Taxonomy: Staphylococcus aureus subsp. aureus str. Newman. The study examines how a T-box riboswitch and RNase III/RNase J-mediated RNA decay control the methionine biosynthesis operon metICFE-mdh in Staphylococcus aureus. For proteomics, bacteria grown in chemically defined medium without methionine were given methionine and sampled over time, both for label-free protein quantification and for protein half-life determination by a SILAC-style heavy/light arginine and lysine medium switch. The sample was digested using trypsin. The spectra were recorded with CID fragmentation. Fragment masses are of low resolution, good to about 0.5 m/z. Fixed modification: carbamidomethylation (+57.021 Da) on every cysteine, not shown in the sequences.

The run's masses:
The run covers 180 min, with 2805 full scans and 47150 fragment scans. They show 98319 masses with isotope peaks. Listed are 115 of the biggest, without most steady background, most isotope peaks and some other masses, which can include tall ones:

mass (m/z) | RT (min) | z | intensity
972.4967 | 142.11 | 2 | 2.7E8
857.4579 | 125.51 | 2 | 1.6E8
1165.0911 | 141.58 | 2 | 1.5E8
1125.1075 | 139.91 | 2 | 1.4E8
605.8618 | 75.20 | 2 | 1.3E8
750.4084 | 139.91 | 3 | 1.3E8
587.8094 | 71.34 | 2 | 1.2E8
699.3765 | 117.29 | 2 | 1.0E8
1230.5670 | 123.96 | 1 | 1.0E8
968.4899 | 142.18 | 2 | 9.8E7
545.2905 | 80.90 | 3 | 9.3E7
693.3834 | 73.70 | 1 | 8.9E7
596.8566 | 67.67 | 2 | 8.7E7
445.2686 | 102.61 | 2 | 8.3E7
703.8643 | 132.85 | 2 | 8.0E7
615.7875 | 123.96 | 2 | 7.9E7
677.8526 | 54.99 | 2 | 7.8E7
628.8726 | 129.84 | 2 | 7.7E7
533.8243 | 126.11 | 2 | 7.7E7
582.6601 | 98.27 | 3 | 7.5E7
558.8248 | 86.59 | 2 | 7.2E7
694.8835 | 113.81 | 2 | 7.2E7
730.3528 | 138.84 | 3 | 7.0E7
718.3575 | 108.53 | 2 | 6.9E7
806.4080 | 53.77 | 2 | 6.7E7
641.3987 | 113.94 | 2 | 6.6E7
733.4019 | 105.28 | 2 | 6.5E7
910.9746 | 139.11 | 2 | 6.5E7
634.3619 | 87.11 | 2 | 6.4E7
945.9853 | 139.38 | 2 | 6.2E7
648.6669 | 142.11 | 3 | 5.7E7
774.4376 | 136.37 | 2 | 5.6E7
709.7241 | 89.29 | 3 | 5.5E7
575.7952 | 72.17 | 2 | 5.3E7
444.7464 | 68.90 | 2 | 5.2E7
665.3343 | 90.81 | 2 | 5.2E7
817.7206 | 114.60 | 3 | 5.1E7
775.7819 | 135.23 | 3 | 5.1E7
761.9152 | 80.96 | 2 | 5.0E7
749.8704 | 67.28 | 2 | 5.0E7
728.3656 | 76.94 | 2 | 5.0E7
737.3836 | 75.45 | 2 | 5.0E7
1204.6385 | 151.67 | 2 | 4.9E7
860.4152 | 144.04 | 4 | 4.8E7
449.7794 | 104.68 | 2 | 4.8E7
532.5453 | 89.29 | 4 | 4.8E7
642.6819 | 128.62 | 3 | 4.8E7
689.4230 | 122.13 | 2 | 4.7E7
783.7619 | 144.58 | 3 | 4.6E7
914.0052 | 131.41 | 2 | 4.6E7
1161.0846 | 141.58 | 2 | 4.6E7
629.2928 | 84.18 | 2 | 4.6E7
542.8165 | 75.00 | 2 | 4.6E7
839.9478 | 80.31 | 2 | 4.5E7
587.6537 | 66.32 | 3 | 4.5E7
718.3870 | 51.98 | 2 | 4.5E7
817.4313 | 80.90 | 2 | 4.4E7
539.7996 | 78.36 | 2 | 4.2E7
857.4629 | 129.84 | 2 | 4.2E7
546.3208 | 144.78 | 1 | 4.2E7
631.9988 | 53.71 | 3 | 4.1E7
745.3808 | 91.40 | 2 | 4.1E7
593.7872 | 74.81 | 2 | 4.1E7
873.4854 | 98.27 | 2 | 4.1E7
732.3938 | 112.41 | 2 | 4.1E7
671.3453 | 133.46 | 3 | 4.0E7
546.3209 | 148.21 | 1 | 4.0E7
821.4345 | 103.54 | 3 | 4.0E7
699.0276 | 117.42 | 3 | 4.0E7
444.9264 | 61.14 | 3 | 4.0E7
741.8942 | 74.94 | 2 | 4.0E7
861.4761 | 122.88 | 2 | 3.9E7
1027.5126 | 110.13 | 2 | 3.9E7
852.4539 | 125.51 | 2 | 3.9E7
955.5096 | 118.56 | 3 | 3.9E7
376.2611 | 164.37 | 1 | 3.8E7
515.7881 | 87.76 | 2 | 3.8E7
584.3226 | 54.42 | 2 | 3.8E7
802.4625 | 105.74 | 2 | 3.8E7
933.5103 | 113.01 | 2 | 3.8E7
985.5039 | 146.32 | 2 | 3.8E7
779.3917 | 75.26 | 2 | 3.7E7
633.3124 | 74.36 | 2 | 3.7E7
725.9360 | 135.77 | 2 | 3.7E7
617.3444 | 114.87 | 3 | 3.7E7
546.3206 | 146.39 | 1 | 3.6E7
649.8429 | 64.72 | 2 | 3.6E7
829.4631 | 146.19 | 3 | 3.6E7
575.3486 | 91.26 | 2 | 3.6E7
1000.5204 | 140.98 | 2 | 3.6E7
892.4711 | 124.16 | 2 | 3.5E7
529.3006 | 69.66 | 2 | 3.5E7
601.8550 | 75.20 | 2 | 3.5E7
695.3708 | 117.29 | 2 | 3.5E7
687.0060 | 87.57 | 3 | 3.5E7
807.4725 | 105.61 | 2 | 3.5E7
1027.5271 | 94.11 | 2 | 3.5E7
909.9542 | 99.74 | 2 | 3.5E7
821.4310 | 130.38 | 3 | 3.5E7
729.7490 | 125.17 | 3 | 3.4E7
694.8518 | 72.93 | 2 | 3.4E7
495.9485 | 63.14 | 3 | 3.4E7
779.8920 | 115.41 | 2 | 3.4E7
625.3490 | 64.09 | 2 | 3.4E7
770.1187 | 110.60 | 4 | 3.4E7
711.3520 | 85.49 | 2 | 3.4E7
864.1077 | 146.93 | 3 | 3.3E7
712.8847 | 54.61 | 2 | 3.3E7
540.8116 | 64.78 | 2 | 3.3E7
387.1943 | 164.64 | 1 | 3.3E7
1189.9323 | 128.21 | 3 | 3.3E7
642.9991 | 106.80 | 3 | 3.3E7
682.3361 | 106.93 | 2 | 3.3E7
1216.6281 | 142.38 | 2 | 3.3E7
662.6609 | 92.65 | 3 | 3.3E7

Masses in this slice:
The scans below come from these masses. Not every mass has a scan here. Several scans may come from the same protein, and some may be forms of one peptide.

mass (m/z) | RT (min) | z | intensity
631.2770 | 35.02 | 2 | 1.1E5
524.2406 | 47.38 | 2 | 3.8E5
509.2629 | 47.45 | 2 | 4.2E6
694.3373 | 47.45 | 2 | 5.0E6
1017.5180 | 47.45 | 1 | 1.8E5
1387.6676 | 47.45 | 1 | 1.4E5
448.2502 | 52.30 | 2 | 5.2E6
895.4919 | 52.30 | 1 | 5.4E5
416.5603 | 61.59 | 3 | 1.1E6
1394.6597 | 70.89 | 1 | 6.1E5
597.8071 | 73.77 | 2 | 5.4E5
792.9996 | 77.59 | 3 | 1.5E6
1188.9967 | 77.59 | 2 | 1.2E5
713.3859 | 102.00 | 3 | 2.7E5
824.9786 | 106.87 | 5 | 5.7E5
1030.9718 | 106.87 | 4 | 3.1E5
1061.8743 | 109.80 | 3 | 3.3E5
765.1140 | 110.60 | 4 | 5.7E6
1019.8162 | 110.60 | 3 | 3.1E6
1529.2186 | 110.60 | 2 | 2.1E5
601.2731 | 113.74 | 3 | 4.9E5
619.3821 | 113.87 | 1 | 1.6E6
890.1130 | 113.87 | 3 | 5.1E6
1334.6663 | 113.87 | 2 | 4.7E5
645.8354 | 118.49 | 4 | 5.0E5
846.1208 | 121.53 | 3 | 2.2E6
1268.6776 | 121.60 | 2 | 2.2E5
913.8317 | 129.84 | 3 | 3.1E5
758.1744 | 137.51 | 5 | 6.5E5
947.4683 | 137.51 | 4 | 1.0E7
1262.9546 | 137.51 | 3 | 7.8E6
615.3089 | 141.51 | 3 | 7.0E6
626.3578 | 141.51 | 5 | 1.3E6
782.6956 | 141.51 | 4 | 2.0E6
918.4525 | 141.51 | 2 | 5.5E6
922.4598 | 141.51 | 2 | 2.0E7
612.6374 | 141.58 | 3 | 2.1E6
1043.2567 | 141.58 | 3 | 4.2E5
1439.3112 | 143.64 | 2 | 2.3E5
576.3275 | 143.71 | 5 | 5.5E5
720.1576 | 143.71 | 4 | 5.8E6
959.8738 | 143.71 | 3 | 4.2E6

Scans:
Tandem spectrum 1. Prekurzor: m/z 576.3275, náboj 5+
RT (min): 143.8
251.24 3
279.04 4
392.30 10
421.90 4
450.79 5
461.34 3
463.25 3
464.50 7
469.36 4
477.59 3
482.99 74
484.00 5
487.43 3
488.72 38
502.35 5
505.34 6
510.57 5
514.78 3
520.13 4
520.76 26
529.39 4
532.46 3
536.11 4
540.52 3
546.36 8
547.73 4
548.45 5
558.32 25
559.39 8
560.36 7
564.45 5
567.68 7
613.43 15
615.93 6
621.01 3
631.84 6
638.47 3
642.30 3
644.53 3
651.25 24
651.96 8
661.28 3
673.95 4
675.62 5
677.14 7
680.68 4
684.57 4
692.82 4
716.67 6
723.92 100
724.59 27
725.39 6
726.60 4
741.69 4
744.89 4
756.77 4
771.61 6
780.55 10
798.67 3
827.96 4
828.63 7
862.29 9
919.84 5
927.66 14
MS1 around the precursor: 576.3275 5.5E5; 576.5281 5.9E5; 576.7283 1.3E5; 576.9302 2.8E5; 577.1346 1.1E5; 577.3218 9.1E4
Fragment annotation:
y(13)²⁺ 723.92
y(13)³⁺ 482.99
y(14)²⁺ 780.55
y(15)²⁺ 862.29
y(16)³⁺ 613.43
y(17)³⁺ 651.25
b(5) 529.39
b(6) 642.30
b(9) 927.66
y(14)³⁺ or b(10)²⁺ 520.76
Assignment: GVQLMLDAVIDYLPSPLDVK[Label:13C(6)15N(2)]PIIGHR[Label:13C(6)15N(4)], 0.90
From: Elongation factor G (fusA, P68790)

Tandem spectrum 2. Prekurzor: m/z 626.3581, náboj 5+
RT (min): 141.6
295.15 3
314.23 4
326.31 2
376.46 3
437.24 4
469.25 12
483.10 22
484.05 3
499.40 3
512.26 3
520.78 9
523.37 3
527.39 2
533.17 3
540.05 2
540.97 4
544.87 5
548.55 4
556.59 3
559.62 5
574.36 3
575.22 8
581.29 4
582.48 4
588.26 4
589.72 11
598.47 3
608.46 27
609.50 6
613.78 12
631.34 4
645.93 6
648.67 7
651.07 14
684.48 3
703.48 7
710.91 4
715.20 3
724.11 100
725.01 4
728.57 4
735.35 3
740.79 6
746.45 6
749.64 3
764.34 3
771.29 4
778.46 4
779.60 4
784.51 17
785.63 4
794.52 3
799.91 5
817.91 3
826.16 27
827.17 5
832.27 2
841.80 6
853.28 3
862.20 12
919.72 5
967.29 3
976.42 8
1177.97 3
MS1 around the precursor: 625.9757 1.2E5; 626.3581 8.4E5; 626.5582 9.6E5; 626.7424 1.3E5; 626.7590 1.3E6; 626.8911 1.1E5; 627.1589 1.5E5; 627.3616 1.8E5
Compared with scan 1, the neutral mass is about 250.15 Da heavier. Recurring here: scan 1's y(13)²⁺, y(15)²⁺, y(16)³⁺ and y(17)³⁺.
Fragment annotation:
y(8)²⁺ 469.25
y(13)²⁺ 724.11
y(14)³⁺ 520.78
y(15)²⁺ 862.20
y(16)³⁺ 613.78
y(17)³⁺ 651.07
b(11)²⁺ 589.72
Assignment: NK[Label:13C(6)15N(2)]GVQLMLDAVIDYLPSPLDVK[Label:13C(6)15N(2)]PIIGHR[Label:13C(6)15N(4)], 0.90
From: Elongation factor G (fusA, P68790)

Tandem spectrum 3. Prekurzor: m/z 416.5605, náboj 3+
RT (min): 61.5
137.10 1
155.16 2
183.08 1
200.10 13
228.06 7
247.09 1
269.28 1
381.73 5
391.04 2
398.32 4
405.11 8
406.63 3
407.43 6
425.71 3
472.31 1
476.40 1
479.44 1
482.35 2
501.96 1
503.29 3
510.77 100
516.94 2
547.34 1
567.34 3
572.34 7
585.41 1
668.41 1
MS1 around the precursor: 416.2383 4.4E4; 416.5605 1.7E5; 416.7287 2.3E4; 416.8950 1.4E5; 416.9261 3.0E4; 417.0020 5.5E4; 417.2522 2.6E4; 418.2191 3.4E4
Fragment annotation:
y(10)²⁺ 510.77
y(11)²⁺ 567.34
b(2) 228.06
a(2) or y(4)²⁺ 200.10
Assignment: NIGIMAHIDAGK[Label:13C(6)15N(2)], 0.99
From: Elongation factor G (fusA, P68790)

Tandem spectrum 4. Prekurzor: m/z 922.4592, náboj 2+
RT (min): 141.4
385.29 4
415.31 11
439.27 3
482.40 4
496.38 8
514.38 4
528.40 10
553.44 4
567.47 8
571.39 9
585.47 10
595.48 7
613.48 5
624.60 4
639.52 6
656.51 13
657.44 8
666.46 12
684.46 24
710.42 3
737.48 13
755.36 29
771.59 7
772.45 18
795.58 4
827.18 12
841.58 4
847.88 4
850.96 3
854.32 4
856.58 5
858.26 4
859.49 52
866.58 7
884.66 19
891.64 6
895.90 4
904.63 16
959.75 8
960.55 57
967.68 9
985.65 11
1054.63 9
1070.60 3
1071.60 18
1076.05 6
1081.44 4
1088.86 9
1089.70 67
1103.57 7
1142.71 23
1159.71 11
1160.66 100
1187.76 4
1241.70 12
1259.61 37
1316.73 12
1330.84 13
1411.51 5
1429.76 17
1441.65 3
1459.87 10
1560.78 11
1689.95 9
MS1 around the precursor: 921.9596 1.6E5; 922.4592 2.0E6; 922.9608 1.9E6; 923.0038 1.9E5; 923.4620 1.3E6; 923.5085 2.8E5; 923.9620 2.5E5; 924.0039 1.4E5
Fragment annotation:
y(3) 415.31
y(4) 528.40
y(5) 657.44
y(6) 772.45
y(7) 859.49
y(8) 960.55
y(9) 1089.70
y(10) 1160.66
y(11) 1259.61
y(12) 1330.84
y(13) 1459.87
b(4) 385.29
b(5) 514.38
b(6) 585.47
b(7) 684.46
b(9) 884.66
b(10) 985.65
b(12) 1187.76
b(13) 1316.73
b(14) 1429.76
b(15) 1560.78
b(16) 1689.95
y(5)-H2O 639.52
y(7)-H2O 841.58
y(9)-H2O 1071.60
y(11)-H2O 1241.70
b(5)-H2O 496.38
b(6)-H2O 567.47
b(7)-H2O 666.46
b(8)-H2O 737.48
b(9)-H2O 866.58
b(10)-H2O 967.68
b(11)-H2O 1054.63
a(7) 656.51
a(9) 856.58
a(12) 1159.71
y(6)-NH3 or b(8) 755.36
Assignment: ASLIEAVAETSDELMEK[Label:13C(6)15N(2)], 0.99
From: Elongation factor G (fusA, P68790)

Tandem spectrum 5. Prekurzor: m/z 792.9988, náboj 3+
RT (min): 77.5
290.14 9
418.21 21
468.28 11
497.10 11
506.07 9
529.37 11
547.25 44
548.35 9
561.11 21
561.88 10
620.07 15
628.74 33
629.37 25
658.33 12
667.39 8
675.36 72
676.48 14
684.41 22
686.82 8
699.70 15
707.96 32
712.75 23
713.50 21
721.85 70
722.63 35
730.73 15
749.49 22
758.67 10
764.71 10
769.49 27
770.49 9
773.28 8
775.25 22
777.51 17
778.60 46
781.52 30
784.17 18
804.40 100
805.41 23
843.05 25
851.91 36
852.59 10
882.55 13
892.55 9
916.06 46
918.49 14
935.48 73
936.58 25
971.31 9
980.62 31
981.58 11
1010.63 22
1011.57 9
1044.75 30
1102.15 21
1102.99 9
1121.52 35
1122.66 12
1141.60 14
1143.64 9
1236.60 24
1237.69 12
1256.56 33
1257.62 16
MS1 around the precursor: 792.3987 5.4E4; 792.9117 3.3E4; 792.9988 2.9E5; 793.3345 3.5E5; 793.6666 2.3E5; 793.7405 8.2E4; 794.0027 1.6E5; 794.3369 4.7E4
Fragment annotation:
y(2) 290.14
y(3) 418.21
y(4) 547.25
y(5) 675.36
y(6) 804.40
y(7) 935.48
y(7)²⁺ 468.28
y(8) 1121.52
y(9) 1236.60
y(10)²⁺ 684.41
b(6) 667.39
b(9) 882.55
b(10) 1010.63
b(10)²⁺ 506.07
b(11) 1141.60
b(12) 1256.56
b(12)²⁺ 628.74
b(13)²⁺ 721.85
b(15)²⁺ 851.91
b(16)²⁺ 916.06
b(17)²⁺ 980.62
b(18)²⁺ 1044.75
b(19)²⁺ 1102.15
y(5)-NH3 658.33
b(14)-H2O²⁺ 778.60
b(15)-H2O²⁺ 843.05
y(4)+i 548.35
y(5)+i 676.48
y(6)+i 805.41
y(7)+i 936.58
b(10)+i 1011.57
y(8)+i 1122.66
y(9)+i 1237.69
b(12)+i 1257.62
Assignment: IGETHEGASQMDWMEQEQDR, 0.99
From: Elongation factor G (fusA, P68790)

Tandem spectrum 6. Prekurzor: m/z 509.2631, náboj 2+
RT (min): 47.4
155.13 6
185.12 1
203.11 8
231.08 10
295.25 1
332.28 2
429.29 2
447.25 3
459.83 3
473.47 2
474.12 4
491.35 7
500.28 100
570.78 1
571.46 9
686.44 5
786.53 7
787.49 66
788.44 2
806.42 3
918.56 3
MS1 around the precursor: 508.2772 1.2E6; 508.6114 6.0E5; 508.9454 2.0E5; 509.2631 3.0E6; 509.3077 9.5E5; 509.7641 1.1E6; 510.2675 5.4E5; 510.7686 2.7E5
Fragment annotation:
y(1) 155.13
y(5) 571.46
y(6) 686.44
y(7) 787.49
y(8) 918.56
y(8)²⁺ 459.83
b(2) 231.08
b(3) 332.28
b(4) 447.25
b(7) 806.42
b(4)-H2O 429.29
a(2) 203.11
precursor-H2O²⁺ 500.28
Assignment: VMTDPYVGK[Label:13C(6)15N(2)], 0.99
From: Elongation factor G (fusA, P68790)

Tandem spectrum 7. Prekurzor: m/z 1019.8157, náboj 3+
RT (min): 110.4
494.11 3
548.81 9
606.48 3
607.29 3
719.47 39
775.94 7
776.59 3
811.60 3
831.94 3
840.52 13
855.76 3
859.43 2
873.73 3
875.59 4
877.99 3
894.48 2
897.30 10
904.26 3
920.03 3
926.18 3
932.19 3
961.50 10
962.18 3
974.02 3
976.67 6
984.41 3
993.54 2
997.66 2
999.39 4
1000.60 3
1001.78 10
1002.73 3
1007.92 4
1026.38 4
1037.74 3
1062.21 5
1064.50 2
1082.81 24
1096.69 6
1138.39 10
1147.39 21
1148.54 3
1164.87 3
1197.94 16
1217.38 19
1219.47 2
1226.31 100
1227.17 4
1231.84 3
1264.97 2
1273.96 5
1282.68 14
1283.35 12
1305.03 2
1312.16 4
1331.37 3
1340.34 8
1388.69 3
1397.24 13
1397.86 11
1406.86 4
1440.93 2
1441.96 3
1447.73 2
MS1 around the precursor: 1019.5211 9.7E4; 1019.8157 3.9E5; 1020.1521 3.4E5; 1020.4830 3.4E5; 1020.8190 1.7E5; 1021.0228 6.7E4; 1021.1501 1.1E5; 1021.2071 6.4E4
Fragment annotation:
y(9) 1096.69
y(9)²⁺ 548.81
y(12)²⁺ 719.47
y(13)²⁺ 775.94
y(14)²⁺ 840.52
y(15)²⁺ 897.30
y(16)²⁺ 961.50
y(18)²⁺ 1082.81
y(19)²⁺ 1147.39
y(20)²⁺ 1197.94
y(21)²⁺ 1226.31
y(22)²⁺ 1282.68
y(23)²⁺ 1340.34
y(24)²⁺ 1397.24
b(5) 607.29
b(8) 894.48
b(24)²⁺ 1406.86
y(19)-H2O²⁺ 1138.39
y(21)-H2O²⁺ 1217.38
Assignment: YTNDLGTEIEEIEIPEDHLDRAEEAR, 0.99
From: Elongation factor G (fusA, P68790)

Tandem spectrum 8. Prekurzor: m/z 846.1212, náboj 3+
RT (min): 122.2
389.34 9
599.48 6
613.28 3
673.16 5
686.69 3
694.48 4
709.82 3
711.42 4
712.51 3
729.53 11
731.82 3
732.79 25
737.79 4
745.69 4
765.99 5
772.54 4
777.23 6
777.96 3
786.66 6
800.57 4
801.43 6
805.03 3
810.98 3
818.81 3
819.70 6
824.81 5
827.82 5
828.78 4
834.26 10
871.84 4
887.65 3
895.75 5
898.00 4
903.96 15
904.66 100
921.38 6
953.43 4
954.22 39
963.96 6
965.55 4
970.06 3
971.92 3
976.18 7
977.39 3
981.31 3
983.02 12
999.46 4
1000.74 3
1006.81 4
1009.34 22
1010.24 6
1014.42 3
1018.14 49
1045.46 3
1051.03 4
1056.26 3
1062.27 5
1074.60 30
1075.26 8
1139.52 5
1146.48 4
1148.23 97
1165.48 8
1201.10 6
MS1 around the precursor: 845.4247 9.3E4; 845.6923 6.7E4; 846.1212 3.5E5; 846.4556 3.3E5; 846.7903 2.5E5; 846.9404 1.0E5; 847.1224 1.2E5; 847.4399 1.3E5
Fragment annotation:
y(16)²⁺ 904.66
y(17)²⁺ 954.22
y(18)²⁺ 1018.14
y(19)²⁺ 1074.60
y(20)²⁺ 1148.23
b(3) 389.34
b(6) 729.53
y(18)-H2O²⁺ or y(18)-NH3²⁺ 1009.34
Assignment: LQFIQVPSEQLEESHFVGIGLR[Label:13C(6)15N(4)], 0.90
From: Uncharacterized protein (NWMN_1324, A0A0H3KGE4)

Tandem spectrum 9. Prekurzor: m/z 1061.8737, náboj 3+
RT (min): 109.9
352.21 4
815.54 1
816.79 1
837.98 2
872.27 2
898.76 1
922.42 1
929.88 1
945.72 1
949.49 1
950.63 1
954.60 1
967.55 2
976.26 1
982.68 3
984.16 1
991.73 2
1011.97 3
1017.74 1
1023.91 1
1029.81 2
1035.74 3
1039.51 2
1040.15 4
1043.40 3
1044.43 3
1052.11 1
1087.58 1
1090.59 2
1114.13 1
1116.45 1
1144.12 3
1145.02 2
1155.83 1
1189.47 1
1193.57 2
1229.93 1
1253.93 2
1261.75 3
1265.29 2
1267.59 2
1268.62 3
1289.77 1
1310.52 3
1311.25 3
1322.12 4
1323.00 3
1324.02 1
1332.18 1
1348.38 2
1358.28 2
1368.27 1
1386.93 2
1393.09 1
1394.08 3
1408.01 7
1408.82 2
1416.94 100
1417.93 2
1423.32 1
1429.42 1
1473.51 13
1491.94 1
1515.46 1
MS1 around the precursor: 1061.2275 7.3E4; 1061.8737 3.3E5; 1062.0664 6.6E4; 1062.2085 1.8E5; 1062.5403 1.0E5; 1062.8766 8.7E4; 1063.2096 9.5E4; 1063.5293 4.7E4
Fragment annotation:
y(23)²⁺ 1144.12
y(26)²⁺ 1310.52
y(28)²⁺ 1416.94
y(29)²⁺ 1473.51
b(3) 352.21
Assignment: THIPDSFVIAGNVGTPEGVR[Label:13C(6)15N(4)]ELENAGADATK[Label:13C(6)15N(2)], 0.99
From: GMP reductase (guaC, A6QGN9)

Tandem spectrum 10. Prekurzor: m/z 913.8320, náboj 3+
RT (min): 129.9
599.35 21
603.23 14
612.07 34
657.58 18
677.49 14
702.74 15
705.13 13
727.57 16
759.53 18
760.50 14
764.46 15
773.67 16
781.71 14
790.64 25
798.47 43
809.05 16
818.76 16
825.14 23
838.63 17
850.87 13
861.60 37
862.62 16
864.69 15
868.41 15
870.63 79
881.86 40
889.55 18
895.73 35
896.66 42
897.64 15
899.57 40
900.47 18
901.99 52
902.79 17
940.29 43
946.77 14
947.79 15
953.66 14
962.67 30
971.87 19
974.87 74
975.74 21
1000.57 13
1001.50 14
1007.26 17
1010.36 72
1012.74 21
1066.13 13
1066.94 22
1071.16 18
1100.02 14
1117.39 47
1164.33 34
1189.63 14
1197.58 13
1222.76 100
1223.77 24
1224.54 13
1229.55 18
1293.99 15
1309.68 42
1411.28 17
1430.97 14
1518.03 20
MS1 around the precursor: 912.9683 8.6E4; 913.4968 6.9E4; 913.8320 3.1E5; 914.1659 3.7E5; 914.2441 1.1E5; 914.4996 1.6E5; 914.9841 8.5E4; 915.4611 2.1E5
Fragment annotation:
y(4) 599.35
y(5) 727.57
y(6) 798.47
y(7) 899.57
y(8) 1012.74
y(10) 1222.76
y(10)²⁺ 612.07
y(11) 1309.68
y(16)²⁺ 940.29
b(6) 677.49
b(7) 790.64
b(8) 861.60
b(13) 1430.97
b(14) 1518.03
b(14)²⁺ 759.53
b(16)²⁺ 864.69
b(18)²⁺ 971.87
b(19)²⁺ 1007.26
b(20)²⁺ 1071.16
b(21)²⁺ 1164.33
b(18)-H2O²⁺ 962.67
b(8)+i 862.62
y(7)+i 900.47
y(10)+i 1223.77
Assignment: GK[Label:13C(6)15N(2)]QILELAPEELTSPLLTAQWEEK[Label:13C(6)15N(2)], 0.90
From: DNA topoisomerase 3 (topB, Q99S17)

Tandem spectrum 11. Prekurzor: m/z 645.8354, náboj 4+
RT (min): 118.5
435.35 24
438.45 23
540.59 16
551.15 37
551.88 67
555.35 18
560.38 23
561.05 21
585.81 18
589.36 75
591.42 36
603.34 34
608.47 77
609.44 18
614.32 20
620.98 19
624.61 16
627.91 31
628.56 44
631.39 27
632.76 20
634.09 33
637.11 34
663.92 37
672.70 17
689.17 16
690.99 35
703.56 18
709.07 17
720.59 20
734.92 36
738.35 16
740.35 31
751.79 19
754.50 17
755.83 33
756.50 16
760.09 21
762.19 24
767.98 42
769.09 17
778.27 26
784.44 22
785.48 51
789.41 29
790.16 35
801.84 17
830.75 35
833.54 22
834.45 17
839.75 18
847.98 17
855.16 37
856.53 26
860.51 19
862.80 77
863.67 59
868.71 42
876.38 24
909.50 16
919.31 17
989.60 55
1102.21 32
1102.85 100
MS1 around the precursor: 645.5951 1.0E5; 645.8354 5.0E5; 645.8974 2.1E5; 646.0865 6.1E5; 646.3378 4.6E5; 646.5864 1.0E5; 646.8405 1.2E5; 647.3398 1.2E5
Fragment annotation: none made
Assignment: unknown

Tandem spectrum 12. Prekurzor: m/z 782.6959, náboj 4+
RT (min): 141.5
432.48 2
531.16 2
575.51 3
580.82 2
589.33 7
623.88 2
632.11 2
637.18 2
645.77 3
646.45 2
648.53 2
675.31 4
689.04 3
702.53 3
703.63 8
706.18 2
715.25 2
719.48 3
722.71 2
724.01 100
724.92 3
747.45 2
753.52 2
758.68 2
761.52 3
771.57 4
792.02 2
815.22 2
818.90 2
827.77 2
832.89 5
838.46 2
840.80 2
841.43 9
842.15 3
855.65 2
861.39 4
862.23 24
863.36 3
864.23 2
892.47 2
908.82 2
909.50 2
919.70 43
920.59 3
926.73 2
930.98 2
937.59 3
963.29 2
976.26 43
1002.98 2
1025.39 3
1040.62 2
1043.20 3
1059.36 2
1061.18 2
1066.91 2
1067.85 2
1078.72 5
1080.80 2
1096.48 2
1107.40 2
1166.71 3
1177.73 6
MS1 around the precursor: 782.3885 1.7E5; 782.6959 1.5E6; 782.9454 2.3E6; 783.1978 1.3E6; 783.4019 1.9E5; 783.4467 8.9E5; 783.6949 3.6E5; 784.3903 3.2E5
Compared with scan 1, this peptide measures about 250.15 Da heavier. Recurring here: that scan's y(13)²⁺ and y(15)²⁺. Moved by the same mass: scan 1's b(9) to 1177.73 (b(11) here).
Fragment annotation:
y(6) 702.53
y(8) 937.59
y(13)²⁺ 724.01
y(15)²⁺ 862.23
y(17)²⁺ 976.26
b(6) 648.53
b(10) 1078.72
b(11) 1177.73
b(13)²⁺ 703.63
b(15)²⁺ 841.43
b(7)-H2O 761.52
y(16)²⁺ or y(8)-H2O 919.70
Assignment: NK[Label:13C(6)15N(2)]GVQLMLDAVIDYLPSPLDVK[Label:13C(6)15N(2)]PIIGHR[Label:13C(6)15N(4)], 0.99
From: Elongation factor G (fusA, P68790)

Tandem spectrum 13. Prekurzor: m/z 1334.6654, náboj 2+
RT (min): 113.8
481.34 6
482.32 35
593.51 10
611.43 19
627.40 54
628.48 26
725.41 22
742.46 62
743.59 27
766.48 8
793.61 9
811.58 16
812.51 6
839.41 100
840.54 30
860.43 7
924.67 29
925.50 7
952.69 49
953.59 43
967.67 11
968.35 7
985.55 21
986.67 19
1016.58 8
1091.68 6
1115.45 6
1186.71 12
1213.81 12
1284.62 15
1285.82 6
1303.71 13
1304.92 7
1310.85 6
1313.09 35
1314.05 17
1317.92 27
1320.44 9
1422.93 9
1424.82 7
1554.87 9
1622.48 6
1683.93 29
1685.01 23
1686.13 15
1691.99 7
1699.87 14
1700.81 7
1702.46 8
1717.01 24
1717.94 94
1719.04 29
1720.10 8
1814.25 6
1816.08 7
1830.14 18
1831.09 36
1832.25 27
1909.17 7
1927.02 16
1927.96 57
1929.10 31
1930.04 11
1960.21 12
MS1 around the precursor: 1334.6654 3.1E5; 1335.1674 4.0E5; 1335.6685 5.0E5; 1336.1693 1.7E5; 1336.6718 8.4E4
Fragment annotation:
y(5) 627.40
y(6) 742.46
y(8) 985.55
y(14) 1717.01
y(15) 1830.14
b(4) 482.32
b(5) 611.43
b(7) 839.41
b(8) 952.69
b(13) 1554.87
b(14) 1683.93
b(16) 1927.02
y(6)-NH3 725.41
y(11)-H2O 1310.85
y(14)-NH3 1699.87
b(12)-NH3 1424.82
b(16)-H2O 1909.17
a(7) 811.58
a(8) 924.67
y(5)+i 628.48
y(6)+i 743.59
b(7)+i 840.54
b(14)+i 1685.01
y(14)-NH3+i 1700.81
Assignment: SR[Label:13C(6)15N(4)]LDEVEIPYQTLEQDDIESIR[Label:13C(6)15N(4)], 0.90
From: Uncharacterized protein (NWMN_1324, A0A0H3KGE4)

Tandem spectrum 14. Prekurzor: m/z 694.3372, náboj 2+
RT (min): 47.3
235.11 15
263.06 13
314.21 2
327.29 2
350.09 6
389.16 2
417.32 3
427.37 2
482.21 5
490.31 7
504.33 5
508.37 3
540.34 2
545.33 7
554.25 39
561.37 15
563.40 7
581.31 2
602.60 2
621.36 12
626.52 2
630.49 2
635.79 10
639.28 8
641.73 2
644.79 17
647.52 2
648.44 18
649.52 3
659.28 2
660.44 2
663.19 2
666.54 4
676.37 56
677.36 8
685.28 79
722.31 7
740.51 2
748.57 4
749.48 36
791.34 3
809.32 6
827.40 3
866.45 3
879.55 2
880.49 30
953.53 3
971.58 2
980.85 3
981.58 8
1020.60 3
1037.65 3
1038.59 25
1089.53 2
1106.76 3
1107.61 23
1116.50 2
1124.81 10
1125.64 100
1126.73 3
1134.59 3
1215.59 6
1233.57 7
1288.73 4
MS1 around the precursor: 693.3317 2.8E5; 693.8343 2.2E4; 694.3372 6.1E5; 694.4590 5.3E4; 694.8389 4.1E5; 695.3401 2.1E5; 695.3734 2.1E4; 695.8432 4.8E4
Fragment annotation:
y(3) 417.32
y(4) 504.33
y(5) 561.37
y(6) 648.44
y(7) 749.48
y(8) 880.49
y(9) 981.58
y(10) 1038.59
y(11) 1125.64
y(11)²⁺ 563.40
y(12) 1288.73
y(12)²⁺ 644.79
b(2) 263.06
b(3) 350.09
b(5) 508.37
b(6) 639.28
b(7) 740.51
b(8) 827.40
b(11) 1134.59
b(12) 1233.57
y(6)-H2O 630.49
y(10)-H2O 1020.60
y(11)-H2O 1107.61
y(11)-H2O²⁺ 554.25
y(12)-H2O²⁺ 635.79
b(4)-H2O 389.16
b(5)-H2O 490.31
b(6)-H2O 621.36
b(7)-H2O 722.31
b(8)-H2O 809.32
b(9)-H2O 866.45
b(10)-H2O 953.53
b(11)-H2O 1116.50
b(12)-H2O 1215.59
a(2) 235.11
precursor-H2O²⁺ 685.28
y(6)+i 649.52
y(11)+i 1126.73
Assignment: VYSGTMTSGSYVK[Label:13C(6)15N(2)], 0.99
From: Elongation factor G (fusA, P68790)

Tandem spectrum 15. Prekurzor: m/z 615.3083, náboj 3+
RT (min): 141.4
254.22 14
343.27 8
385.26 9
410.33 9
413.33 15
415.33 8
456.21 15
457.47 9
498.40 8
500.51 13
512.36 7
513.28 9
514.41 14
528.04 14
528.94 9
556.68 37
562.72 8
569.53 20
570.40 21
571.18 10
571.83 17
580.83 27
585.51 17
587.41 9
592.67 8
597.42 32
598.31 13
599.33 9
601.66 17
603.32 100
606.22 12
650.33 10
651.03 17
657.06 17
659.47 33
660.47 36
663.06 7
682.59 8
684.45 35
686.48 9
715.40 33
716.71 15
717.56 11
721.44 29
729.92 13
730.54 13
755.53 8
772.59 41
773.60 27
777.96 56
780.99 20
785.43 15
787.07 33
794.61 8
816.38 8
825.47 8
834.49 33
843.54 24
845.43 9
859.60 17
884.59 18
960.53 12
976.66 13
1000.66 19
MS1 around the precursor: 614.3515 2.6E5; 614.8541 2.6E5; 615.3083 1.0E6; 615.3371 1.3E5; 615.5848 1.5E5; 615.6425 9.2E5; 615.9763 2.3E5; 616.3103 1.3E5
The same neutral mass as scan 4, in a different charge state and at about the same time. Shared peaks include scan 4's b(5), b(6), b(7), b(9), y(3), y(6), y(7) and y(8).
Fragment annotation:
y(3) 415.33
y(6) 772.59
y(7) 859.60
y(8) 960.53
y(10)²⁺ 580.83
y(13)²⁺ 730.54
y(14)²⁺ 787.07
y(15)²⁺ 843.54
b(5) 514.41
b(6) 585.51
b(7) 684.45
b(9) 884.59
b(14)²⁺ 715.40
b(15)²⁺ 780.99
b(11)-H2O²⁺ 528.04
b(8) or y(6)-NH3 755.53
Assignment: ASLIEAVAETSDELMEK[Label:13C(6)15N(2)], 0.99
From: Elongation factor G (fusA, P68790)

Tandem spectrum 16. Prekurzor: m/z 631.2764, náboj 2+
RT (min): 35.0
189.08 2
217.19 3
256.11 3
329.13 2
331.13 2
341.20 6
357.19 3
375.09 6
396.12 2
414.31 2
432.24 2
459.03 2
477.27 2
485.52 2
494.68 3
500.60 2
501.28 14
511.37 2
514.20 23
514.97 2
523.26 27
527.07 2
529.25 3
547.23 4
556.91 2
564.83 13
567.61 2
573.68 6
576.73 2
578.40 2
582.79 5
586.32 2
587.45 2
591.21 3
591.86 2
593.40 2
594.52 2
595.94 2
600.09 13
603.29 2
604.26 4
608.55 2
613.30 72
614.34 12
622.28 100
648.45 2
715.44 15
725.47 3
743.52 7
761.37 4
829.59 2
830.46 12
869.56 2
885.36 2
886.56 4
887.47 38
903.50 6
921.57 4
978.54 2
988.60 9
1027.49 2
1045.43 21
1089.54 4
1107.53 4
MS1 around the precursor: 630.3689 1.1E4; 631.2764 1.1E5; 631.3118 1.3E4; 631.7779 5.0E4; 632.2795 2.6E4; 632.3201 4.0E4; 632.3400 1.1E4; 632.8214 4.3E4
Fragment annotation:
y(3) 341.20
y(4) 501.28
y(5) 614.34
y(6) 715.44
y(7) 830.46
y(8) 887.47
y(9) 988.60
y(9)²⁺ 494.68
y(10) 1045.43
y(10)²⁺ 523.26
b(2) 217.19
b(4) 375.09
b(6) 547.23
b(8) 761.37
b(10) 978.54
b(11) 1107.53
y(8)-H2O 869.56
y(10)-H2O 1027.49
y(10)-H2O²⁺ 514.20
y(11)-H2O²⁺ 564.83
b(3)-H2O 256.11
b(4)-H2O 357.19
b(5)-H2O 414.31
b(6)-H2O 529.25
b(9)-H2O 903.50
b(11)-H2O 1089.54
a(2) 189.08
precursor-H2O²⁺ 622.28
Assignment: DTGTGDTLCGEK[Label:13C(6)15N(2)], 0.99
From: Elongation factor G (fusA, P68790)

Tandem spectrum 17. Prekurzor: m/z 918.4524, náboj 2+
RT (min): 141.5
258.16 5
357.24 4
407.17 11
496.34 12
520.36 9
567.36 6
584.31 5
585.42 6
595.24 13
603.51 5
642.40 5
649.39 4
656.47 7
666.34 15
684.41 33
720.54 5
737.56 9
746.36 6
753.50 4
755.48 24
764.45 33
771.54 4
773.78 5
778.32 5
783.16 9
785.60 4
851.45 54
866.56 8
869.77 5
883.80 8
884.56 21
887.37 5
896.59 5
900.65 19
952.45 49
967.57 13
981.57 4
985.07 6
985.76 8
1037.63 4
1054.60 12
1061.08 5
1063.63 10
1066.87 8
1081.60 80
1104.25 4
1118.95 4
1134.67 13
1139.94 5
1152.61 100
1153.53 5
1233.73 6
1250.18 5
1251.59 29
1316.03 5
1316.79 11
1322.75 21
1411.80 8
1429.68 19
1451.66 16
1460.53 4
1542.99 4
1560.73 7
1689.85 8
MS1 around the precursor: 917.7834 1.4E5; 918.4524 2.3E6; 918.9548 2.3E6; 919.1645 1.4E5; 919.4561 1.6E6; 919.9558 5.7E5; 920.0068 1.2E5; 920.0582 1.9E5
Compared with scan 15, this peptide measures about 8.01 Da lighter. The peaks in common include scan 15's b(6), b(7) and b(9). Moved by the same mass, divided by the ion's charge: that scan's y(3) to 407.17, y(6) to 764.45, y(7) to 851.45, y(8) to 952.45, y(14)²⁺ to 783.16.
Fragment annotation:
y(3) 407.17
y(4) 520.36
y(5) 649.39
y(6) 764.45
y(7) 851.45
y(8) 952.45
y(9) 1081.60
y(10) 1152.61
y(11) 1251.59
y(12) 1322.75
y(13) 1451.66
y(14)²⁺ 783.16
b(6) 585.42
b(7) 684.41
b(8) 755.48
b(9) 884.56
b(10) 985.76
b(13) 1316.79
b(14) 1429.68
b(15) 1560.73
b(16) 1689.85
y(2)-H2O 258.16
y(6)-H2O 746.36
y(11)-H2O 1233.73
b(5)-H2O 496.34
b(6)-H2O 567.36
b(7)-H2O 666.34
b(8)-H2O 737.56
b(9)-H2O 866.56
b(10)-H2O 967.57
b(11)-H2O 1054.60
b(14)-H2O 1411.80
a(4) 357.24
a(7) 656.47
y(10)+i 1153.53
Assignment: ASLIEAVAETSDELMEK, 0.99
From: Elongation factor G (fusA, P68790)

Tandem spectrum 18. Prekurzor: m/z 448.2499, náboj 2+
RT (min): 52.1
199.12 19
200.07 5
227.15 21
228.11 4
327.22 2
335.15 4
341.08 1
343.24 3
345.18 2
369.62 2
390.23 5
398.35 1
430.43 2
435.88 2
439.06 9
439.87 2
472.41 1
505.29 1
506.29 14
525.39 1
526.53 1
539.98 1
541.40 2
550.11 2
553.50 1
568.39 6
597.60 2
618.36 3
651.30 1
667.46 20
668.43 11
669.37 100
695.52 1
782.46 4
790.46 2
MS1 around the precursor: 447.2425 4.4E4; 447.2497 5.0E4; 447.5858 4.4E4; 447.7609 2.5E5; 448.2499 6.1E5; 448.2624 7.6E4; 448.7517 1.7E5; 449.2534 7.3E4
Fragment annotation:
y(3) 343.24
y(4) 506.29
y(5) 669.37
y(5)²⁺ 335.15
y(6) 782.46
b(2) 227.15
b(3) 390.23
a(2) 199.12
precursor-H2O²⁺ 439.06
Assignment: ILYYTGR[Label:13C(6)15N(4)], 0.99
From: Elongation factor G (fusA, P68790)

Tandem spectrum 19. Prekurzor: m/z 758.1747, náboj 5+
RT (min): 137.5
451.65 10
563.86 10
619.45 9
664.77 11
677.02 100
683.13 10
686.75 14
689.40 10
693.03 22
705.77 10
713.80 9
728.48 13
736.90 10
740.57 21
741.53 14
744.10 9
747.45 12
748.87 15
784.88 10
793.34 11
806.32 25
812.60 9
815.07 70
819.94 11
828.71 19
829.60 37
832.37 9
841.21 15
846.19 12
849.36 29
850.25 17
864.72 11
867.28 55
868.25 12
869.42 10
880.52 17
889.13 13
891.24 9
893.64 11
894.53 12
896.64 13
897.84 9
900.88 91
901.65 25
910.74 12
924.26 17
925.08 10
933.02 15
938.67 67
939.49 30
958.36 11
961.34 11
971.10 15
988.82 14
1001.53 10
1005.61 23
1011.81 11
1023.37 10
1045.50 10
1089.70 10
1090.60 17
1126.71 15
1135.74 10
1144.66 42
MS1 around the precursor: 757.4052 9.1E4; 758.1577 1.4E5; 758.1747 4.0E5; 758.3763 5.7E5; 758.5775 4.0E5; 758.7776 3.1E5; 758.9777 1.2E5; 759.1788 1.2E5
Fragment annotation:
y(10) 1126.71
y(12)²⁺ 677.02
y(14)²⁺ 815.07
y(17)²⁺ 988.82
b(14)²⁺ 736.90
b(15)²⁺ 793.34
b(18)²⁺ 971.10
b(21)²⁺ 1144.66
Assignment: DTGTGDTLCGEK[Label:13C(6)15N(2)]NDIILESMEFPEPVIHLSVEPK[Label:13C(6)15N(2)], 0.90
From: Elongation factor G (fusA, P68790)

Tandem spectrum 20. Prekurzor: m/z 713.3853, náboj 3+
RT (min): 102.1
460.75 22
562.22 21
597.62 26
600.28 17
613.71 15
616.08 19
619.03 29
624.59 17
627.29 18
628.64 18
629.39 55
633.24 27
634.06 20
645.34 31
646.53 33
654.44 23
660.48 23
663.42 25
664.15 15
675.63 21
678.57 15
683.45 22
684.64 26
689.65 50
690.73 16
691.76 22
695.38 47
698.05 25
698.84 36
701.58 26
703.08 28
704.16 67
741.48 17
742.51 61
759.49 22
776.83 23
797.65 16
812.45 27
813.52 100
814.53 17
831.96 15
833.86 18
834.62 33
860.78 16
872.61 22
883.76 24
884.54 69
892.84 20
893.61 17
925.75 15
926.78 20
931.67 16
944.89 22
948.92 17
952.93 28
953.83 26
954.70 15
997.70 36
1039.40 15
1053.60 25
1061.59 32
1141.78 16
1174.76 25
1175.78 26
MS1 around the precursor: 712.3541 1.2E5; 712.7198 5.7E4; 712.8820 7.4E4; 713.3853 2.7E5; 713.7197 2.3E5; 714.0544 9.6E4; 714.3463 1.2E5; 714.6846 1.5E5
Fragment annotation:
y(5) 629.39
y(6) 742.51
y(7) 813.52
y(8) 884.54
y(9) 997.70
b(13)²⁺ 663.42
b(14)²⁺ 698.84
b(16)²⁺ 812.45
b(12)-H2O²⁺ 619.03
y(7)+i 814.53
Assignment: IK[Label:13C(6)15N(2)]TGFGTGGWQLAALNICSK[Label:13C(6)15N(2)], 0.90
From: GMP reductase (guaC, A6QGN9)

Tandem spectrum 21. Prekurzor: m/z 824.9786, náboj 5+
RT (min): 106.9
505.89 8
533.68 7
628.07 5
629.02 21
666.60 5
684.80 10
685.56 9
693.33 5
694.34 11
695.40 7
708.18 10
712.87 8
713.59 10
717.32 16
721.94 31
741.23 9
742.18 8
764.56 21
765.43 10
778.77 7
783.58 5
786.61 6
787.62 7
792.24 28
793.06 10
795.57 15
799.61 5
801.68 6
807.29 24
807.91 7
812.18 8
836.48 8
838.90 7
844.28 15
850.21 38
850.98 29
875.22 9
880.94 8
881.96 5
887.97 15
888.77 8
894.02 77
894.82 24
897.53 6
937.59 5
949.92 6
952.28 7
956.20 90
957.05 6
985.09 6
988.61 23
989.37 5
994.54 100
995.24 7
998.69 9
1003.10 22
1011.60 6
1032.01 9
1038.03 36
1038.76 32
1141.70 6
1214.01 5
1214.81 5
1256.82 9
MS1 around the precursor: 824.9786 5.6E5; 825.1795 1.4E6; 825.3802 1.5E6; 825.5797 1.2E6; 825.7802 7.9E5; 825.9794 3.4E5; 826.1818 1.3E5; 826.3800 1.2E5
Relative to scan 5, the neutral mass is about 1743.88 Da heavier. The peaks in common include that scan's b(10)²⁺, b(11), b(12)²⁺ and b(13)²⁺.
Fragment annotation:
y(5) 694.34
y(7) 836.48
y(8) 937.59
y(9) 1038.76
y(13)²⁺ 684.80
y(15)²⁺ 792.24
y(21)³⁺ 764.56
y(22)³⁺ 807.29
y(23)³⁺ 850.21
y(24)³⁺ 894.02
y(25)³⁺ 956.20
y(26)³⁺ 994.54
y(27)³⁺ 1038.03
b(8) 795.57
b(10)²⁺ 505.89
b(11) 1141.70
b(12)²⁺ 629.02
b(13)²⁺ 721.94
b(14)²⁺ 787.62
b(23)³⁺ 880.94
Assignment: IGETHEGASQMDWMEQEQDR[Label:13C(6)15N(4)]GITITSAATTAAWEGHR[Label:13C(6)15N(4)], 0.99
From: Elongation factor G (fusA, P68790)

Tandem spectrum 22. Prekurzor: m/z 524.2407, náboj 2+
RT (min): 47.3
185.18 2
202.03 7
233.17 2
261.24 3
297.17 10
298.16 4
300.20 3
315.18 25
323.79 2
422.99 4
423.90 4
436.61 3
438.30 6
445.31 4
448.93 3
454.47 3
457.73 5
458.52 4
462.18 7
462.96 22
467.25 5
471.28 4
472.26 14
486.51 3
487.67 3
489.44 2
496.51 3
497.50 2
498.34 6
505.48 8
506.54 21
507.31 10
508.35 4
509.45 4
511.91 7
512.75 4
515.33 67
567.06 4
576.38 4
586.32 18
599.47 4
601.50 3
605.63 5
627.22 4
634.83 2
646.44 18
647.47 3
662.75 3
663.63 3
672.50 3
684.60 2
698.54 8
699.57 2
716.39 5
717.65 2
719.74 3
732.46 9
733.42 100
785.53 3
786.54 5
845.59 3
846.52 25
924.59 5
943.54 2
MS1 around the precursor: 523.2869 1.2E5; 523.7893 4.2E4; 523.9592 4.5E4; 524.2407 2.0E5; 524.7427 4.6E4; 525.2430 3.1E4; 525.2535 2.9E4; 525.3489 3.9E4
Fragment annotation:
y(2) 300.20
y(4) 472.26
y(5) 586.32
y(6) 733.42
y(7) 846.52
b(2) 202.03
b(3) 315.18
b(4) 462.18
b(5) 576.38
y(6)-NH3 716.39
b(2)-NH3 185.18
b(3)-H2O 297.17
b(4)-NH3 445.31
precursor-H2O²⁺ 515.33
Assignment: NSIFNGDR[Label:13C(6)15N(4)]D, 0.99
From: GMP reductase (guaC, A6QGN9)

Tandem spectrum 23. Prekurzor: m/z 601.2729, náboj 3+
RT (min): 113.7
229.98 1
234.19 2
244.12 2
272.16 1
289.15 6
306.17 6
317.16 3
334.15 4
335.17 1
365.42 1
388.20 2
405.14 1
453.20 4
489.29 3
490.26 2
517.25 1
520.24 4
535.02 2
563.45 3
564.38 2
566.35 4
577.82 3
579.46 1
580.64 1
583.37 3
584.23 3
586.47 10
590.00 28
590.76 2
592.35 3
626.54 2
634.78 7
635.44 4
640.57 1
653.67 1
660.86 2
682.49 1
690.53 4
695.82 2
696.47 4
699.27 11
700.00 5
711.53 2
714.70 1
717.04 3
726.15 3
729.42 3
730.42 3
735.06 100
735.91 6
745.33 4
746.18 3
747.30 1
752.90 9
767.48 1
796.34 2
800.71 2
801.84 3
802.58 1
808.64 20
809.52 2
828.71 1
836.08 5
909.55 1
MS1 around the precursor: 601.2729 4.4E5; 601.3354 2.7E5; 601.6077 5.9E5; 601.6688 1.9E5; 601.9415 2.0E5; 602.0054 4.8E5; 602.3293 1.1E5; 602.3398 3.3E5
Fragment annotation:
y(3) 453.20
y(4) 566.35
y(5) 729.42
y(7)²⁺ 520.24
y(8)²⁺ 577.82
y(9)²⁺ 634.78
y(10)²⁺ 699.27
y(11)²⁺ 735.06
y(12)²⁺ 808.64
b(2) 334.15
b(6)-H2O 745.33
a(2) 306.17
Assignment: WFAENDYFYIMHR[Label:13C(6)15N(4)], 0.99
From: GMP reductase (guaC, A6QGN9)

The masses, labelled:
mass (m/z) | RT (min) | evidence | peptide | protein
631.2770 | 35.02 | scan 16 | DTGTGDTLCGEK[Label:13C(6)15N(2)] | fusA
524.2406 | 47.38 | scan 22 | NSIFNGDR[Label:13C(6)15N(4)]D | guaC
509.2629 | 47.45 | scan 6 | VMTDPYVGK[Label:13C(6)15N(2)] | fusA
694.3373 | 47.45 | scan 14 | VYSGTMTSGSYVK[Label:13C(6)15N(2)] | fusA
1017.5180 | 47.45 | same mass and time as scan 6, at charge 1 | VMTDPYVGK[Label:13C(6)15N(2)] | fusA
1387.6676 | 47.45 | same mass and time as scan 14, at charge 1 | VYSGTMTSGSYVK[Label:13C(6)15N(2)] | fusA
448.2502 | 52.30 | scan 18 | ILYYTGR[Label:13C(6)15N(4)] | fusA
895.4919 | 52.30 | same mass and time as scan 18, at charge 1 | ILYYTGR[Label:13C(6)15N(4)] | fusA
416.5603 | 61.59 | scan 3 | NIGIMAHIDAGK[Label:13C(6)15N(2)] | fusA
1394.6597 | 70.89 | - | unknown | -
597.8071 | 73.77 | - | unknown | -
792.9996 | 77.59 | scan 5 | IGETHEGASQMDWMEQEQDR | fusA
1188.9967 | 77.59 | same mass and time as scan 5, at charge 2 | IGETHEGASQMDWMEQEQDR | fusA
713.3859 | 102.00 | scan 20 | IK[Label:13C(6)15N(2)]TGFGTGGWQLAALNICSK[Label:13C(6)15N(2)] | guaC
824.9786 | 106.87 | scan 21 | IGETHEGASQMDWMEQEQDR[Label:13C(6)15N(4)]GITITSAATTAAWEGHR[Label:13C(6)15N(4)] | fusA
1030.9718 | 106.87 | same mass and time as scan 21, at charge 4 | IGETHEGASQMDWMEQEQDR[Label:13C(6)15N(4)]GITITSAATTAAWEGHR[Label:13C(6)15N(4)] | fusA
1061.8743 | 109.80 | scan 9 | THIPDSFVIAGNVGTPEGVR[Label:13C(6)15N(4)]ELENAGADATK[Label:13C(6)15N(2)] | guaC
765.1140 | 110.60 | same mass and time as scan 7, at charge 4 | YTNDLGTEIEEIEIPEDHLDRAEEAR | fusA
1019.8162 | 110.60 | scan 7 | YTNDLGTEIEEIEIPEDHLDRAEEAR | fusA
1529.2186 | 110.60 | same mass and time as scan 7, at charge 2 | YTNDLGTEIEEIEIPEDHLDRAEEAR | fusA
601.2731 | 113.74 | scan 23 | WFAENDYFYIMHR[Label:13C(6)15N(4)] | guaC
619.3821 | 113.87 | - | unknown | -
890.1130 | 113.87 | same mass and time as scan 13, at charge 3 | SR[Label:13C(6)15N(4)]LDEVEIPYQTLEQDDIESIR[Label:13C(6)15N(4)] | Uncharacterized protein (A0A0H3KGE4)
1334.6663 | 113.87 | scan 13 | SR[Label:13C(6)15N(4)]LDEVEIPYQTLEQDDIESIR[Label:13C(6)15N(4)] | Uncharacterized protein (A0A0H3KGE4)
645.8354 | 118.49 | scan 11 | unknown | -
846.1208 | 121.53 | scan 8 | LQFIQVPSEQLEESHFVGIGLR[Label:13C(6)15N(4)] | Uncharacterized protein (A0A0H3KGE4)
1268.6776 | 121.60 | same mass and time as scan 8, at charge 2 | LQFIQVPSEQLEESHFVGIGLR[Label:13C(6)15N(4)] | Uncharacterized protein (A0A0H3KGE4)
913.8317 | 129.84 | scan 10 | GK[Label:13C(6)15N(2)]QILELAPEELTSPLLTAQWEEK[Label:13C(6)15N(2)] | topB
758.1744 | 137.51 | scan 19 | DTGTGDTLCGEK[Label:13C(6)15N(2)]NDIILESMEFPEPVIHLSVEPK[Label:13C(6)15N(2)] | fusA
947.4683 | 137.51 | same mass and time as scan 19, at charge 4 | DTGTGDTLCGEK[Label:13C(6)15N(2)]NDIILESMEFPEPVIHLSVEPK[Label:13C(6)15N(2)] | fusA
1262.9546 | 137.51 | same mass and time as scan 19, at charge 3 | DTGTGDTLCGEK[Label:13C(6)15N(2)]NDIILESMEFPEPVIHLSVEPK[Label:13C(6)15N(2)] | fusA
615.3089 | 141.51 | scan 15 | ASLIEAVAETSDELMEK[Label:13C(6)15N(2)] | fusA
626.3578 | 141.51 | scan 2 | NK[Label:13C(6)15N(2)]GVQLMLDAVIDYLPSPLDVK[Label:13C(6)15N(2)]PIIGHR[Label:13C(6)15N(4)] | fusA
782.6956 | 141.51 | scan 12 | NK[Label:13C(6)15N(2)]GVQLMLDAVIDYLPSPLDVK[Label:13C(6)15N(2)]PIIGHR[Label:13C(6)15N(4)] | fusA
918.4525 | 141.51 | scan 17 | ASLIEAVAETSDELMEK | fusA
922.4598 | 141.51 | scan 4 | ASLIEAVAETSDELMEK[Label:13C(6)15N(2)] | fusA
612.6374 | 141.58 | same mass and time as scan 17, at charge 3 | ASLIEAVAETSDELMEK | fusA
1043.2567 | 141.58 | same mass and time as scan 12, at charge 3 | NK[Label:13C(6)15N(2)]GVQLMLDAVIDYLPSPLDVK[Label:13C(6)15N(2)]PIIGHR[Label:13C(6)15N(4)] | fusA
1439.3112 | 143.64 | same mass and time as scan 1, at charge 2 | GVQLMLDAVIDYLPSPLDVK[Label:13C(6)15N(2)]PIIGHR[Label:13C(6)15N(4)] | fusA
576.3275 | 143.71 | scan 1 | GVQLMLDAVIDYLPSPLDVK[Label:13C(6)15N(2)]PIIGHR[Label:13C(6)15N(4)] | fusA
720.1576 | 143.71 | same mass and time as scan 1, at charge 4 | GVQLMLDAVIDYLPSPLDVK[Label:13C(6)15N(2)]PIIGHR[Label:13C(6)15N(4)] | fusA
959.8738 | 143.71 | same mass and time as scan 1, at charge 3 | GVQLMLDAVIDYLPSPLDVK[Label:13C(6)15N(2)]PIIGHR[Label:13C(6)15N(4)] | fusA

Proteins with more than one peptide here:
- Scans 1, 2, 3, 4, 5, 6, 7, 12, 14, 15, 16, 17, 18, 19 and 21: 12 peptides of Elongation factor G (fusA, P68790). These scans cover residues 12-23, 30-36, 40-76, 186-228, 264-291, 316-324, 330-342 and 382-415 of its 693 residues.
- Scans 8 and 13: 2 peptides of Uncharacterized protein (NWMN_1324, A0A0H3KGE4). These scans cover residues 50-71 and 233-254 of its 269 residues.
- Scans 9, 20, 22 and 23: 4 peptides of GMP reductase (guaC, A6QGN9). These scans cover residues 55-67, 135-165, 178-197 and 317-325 of its 325 residues.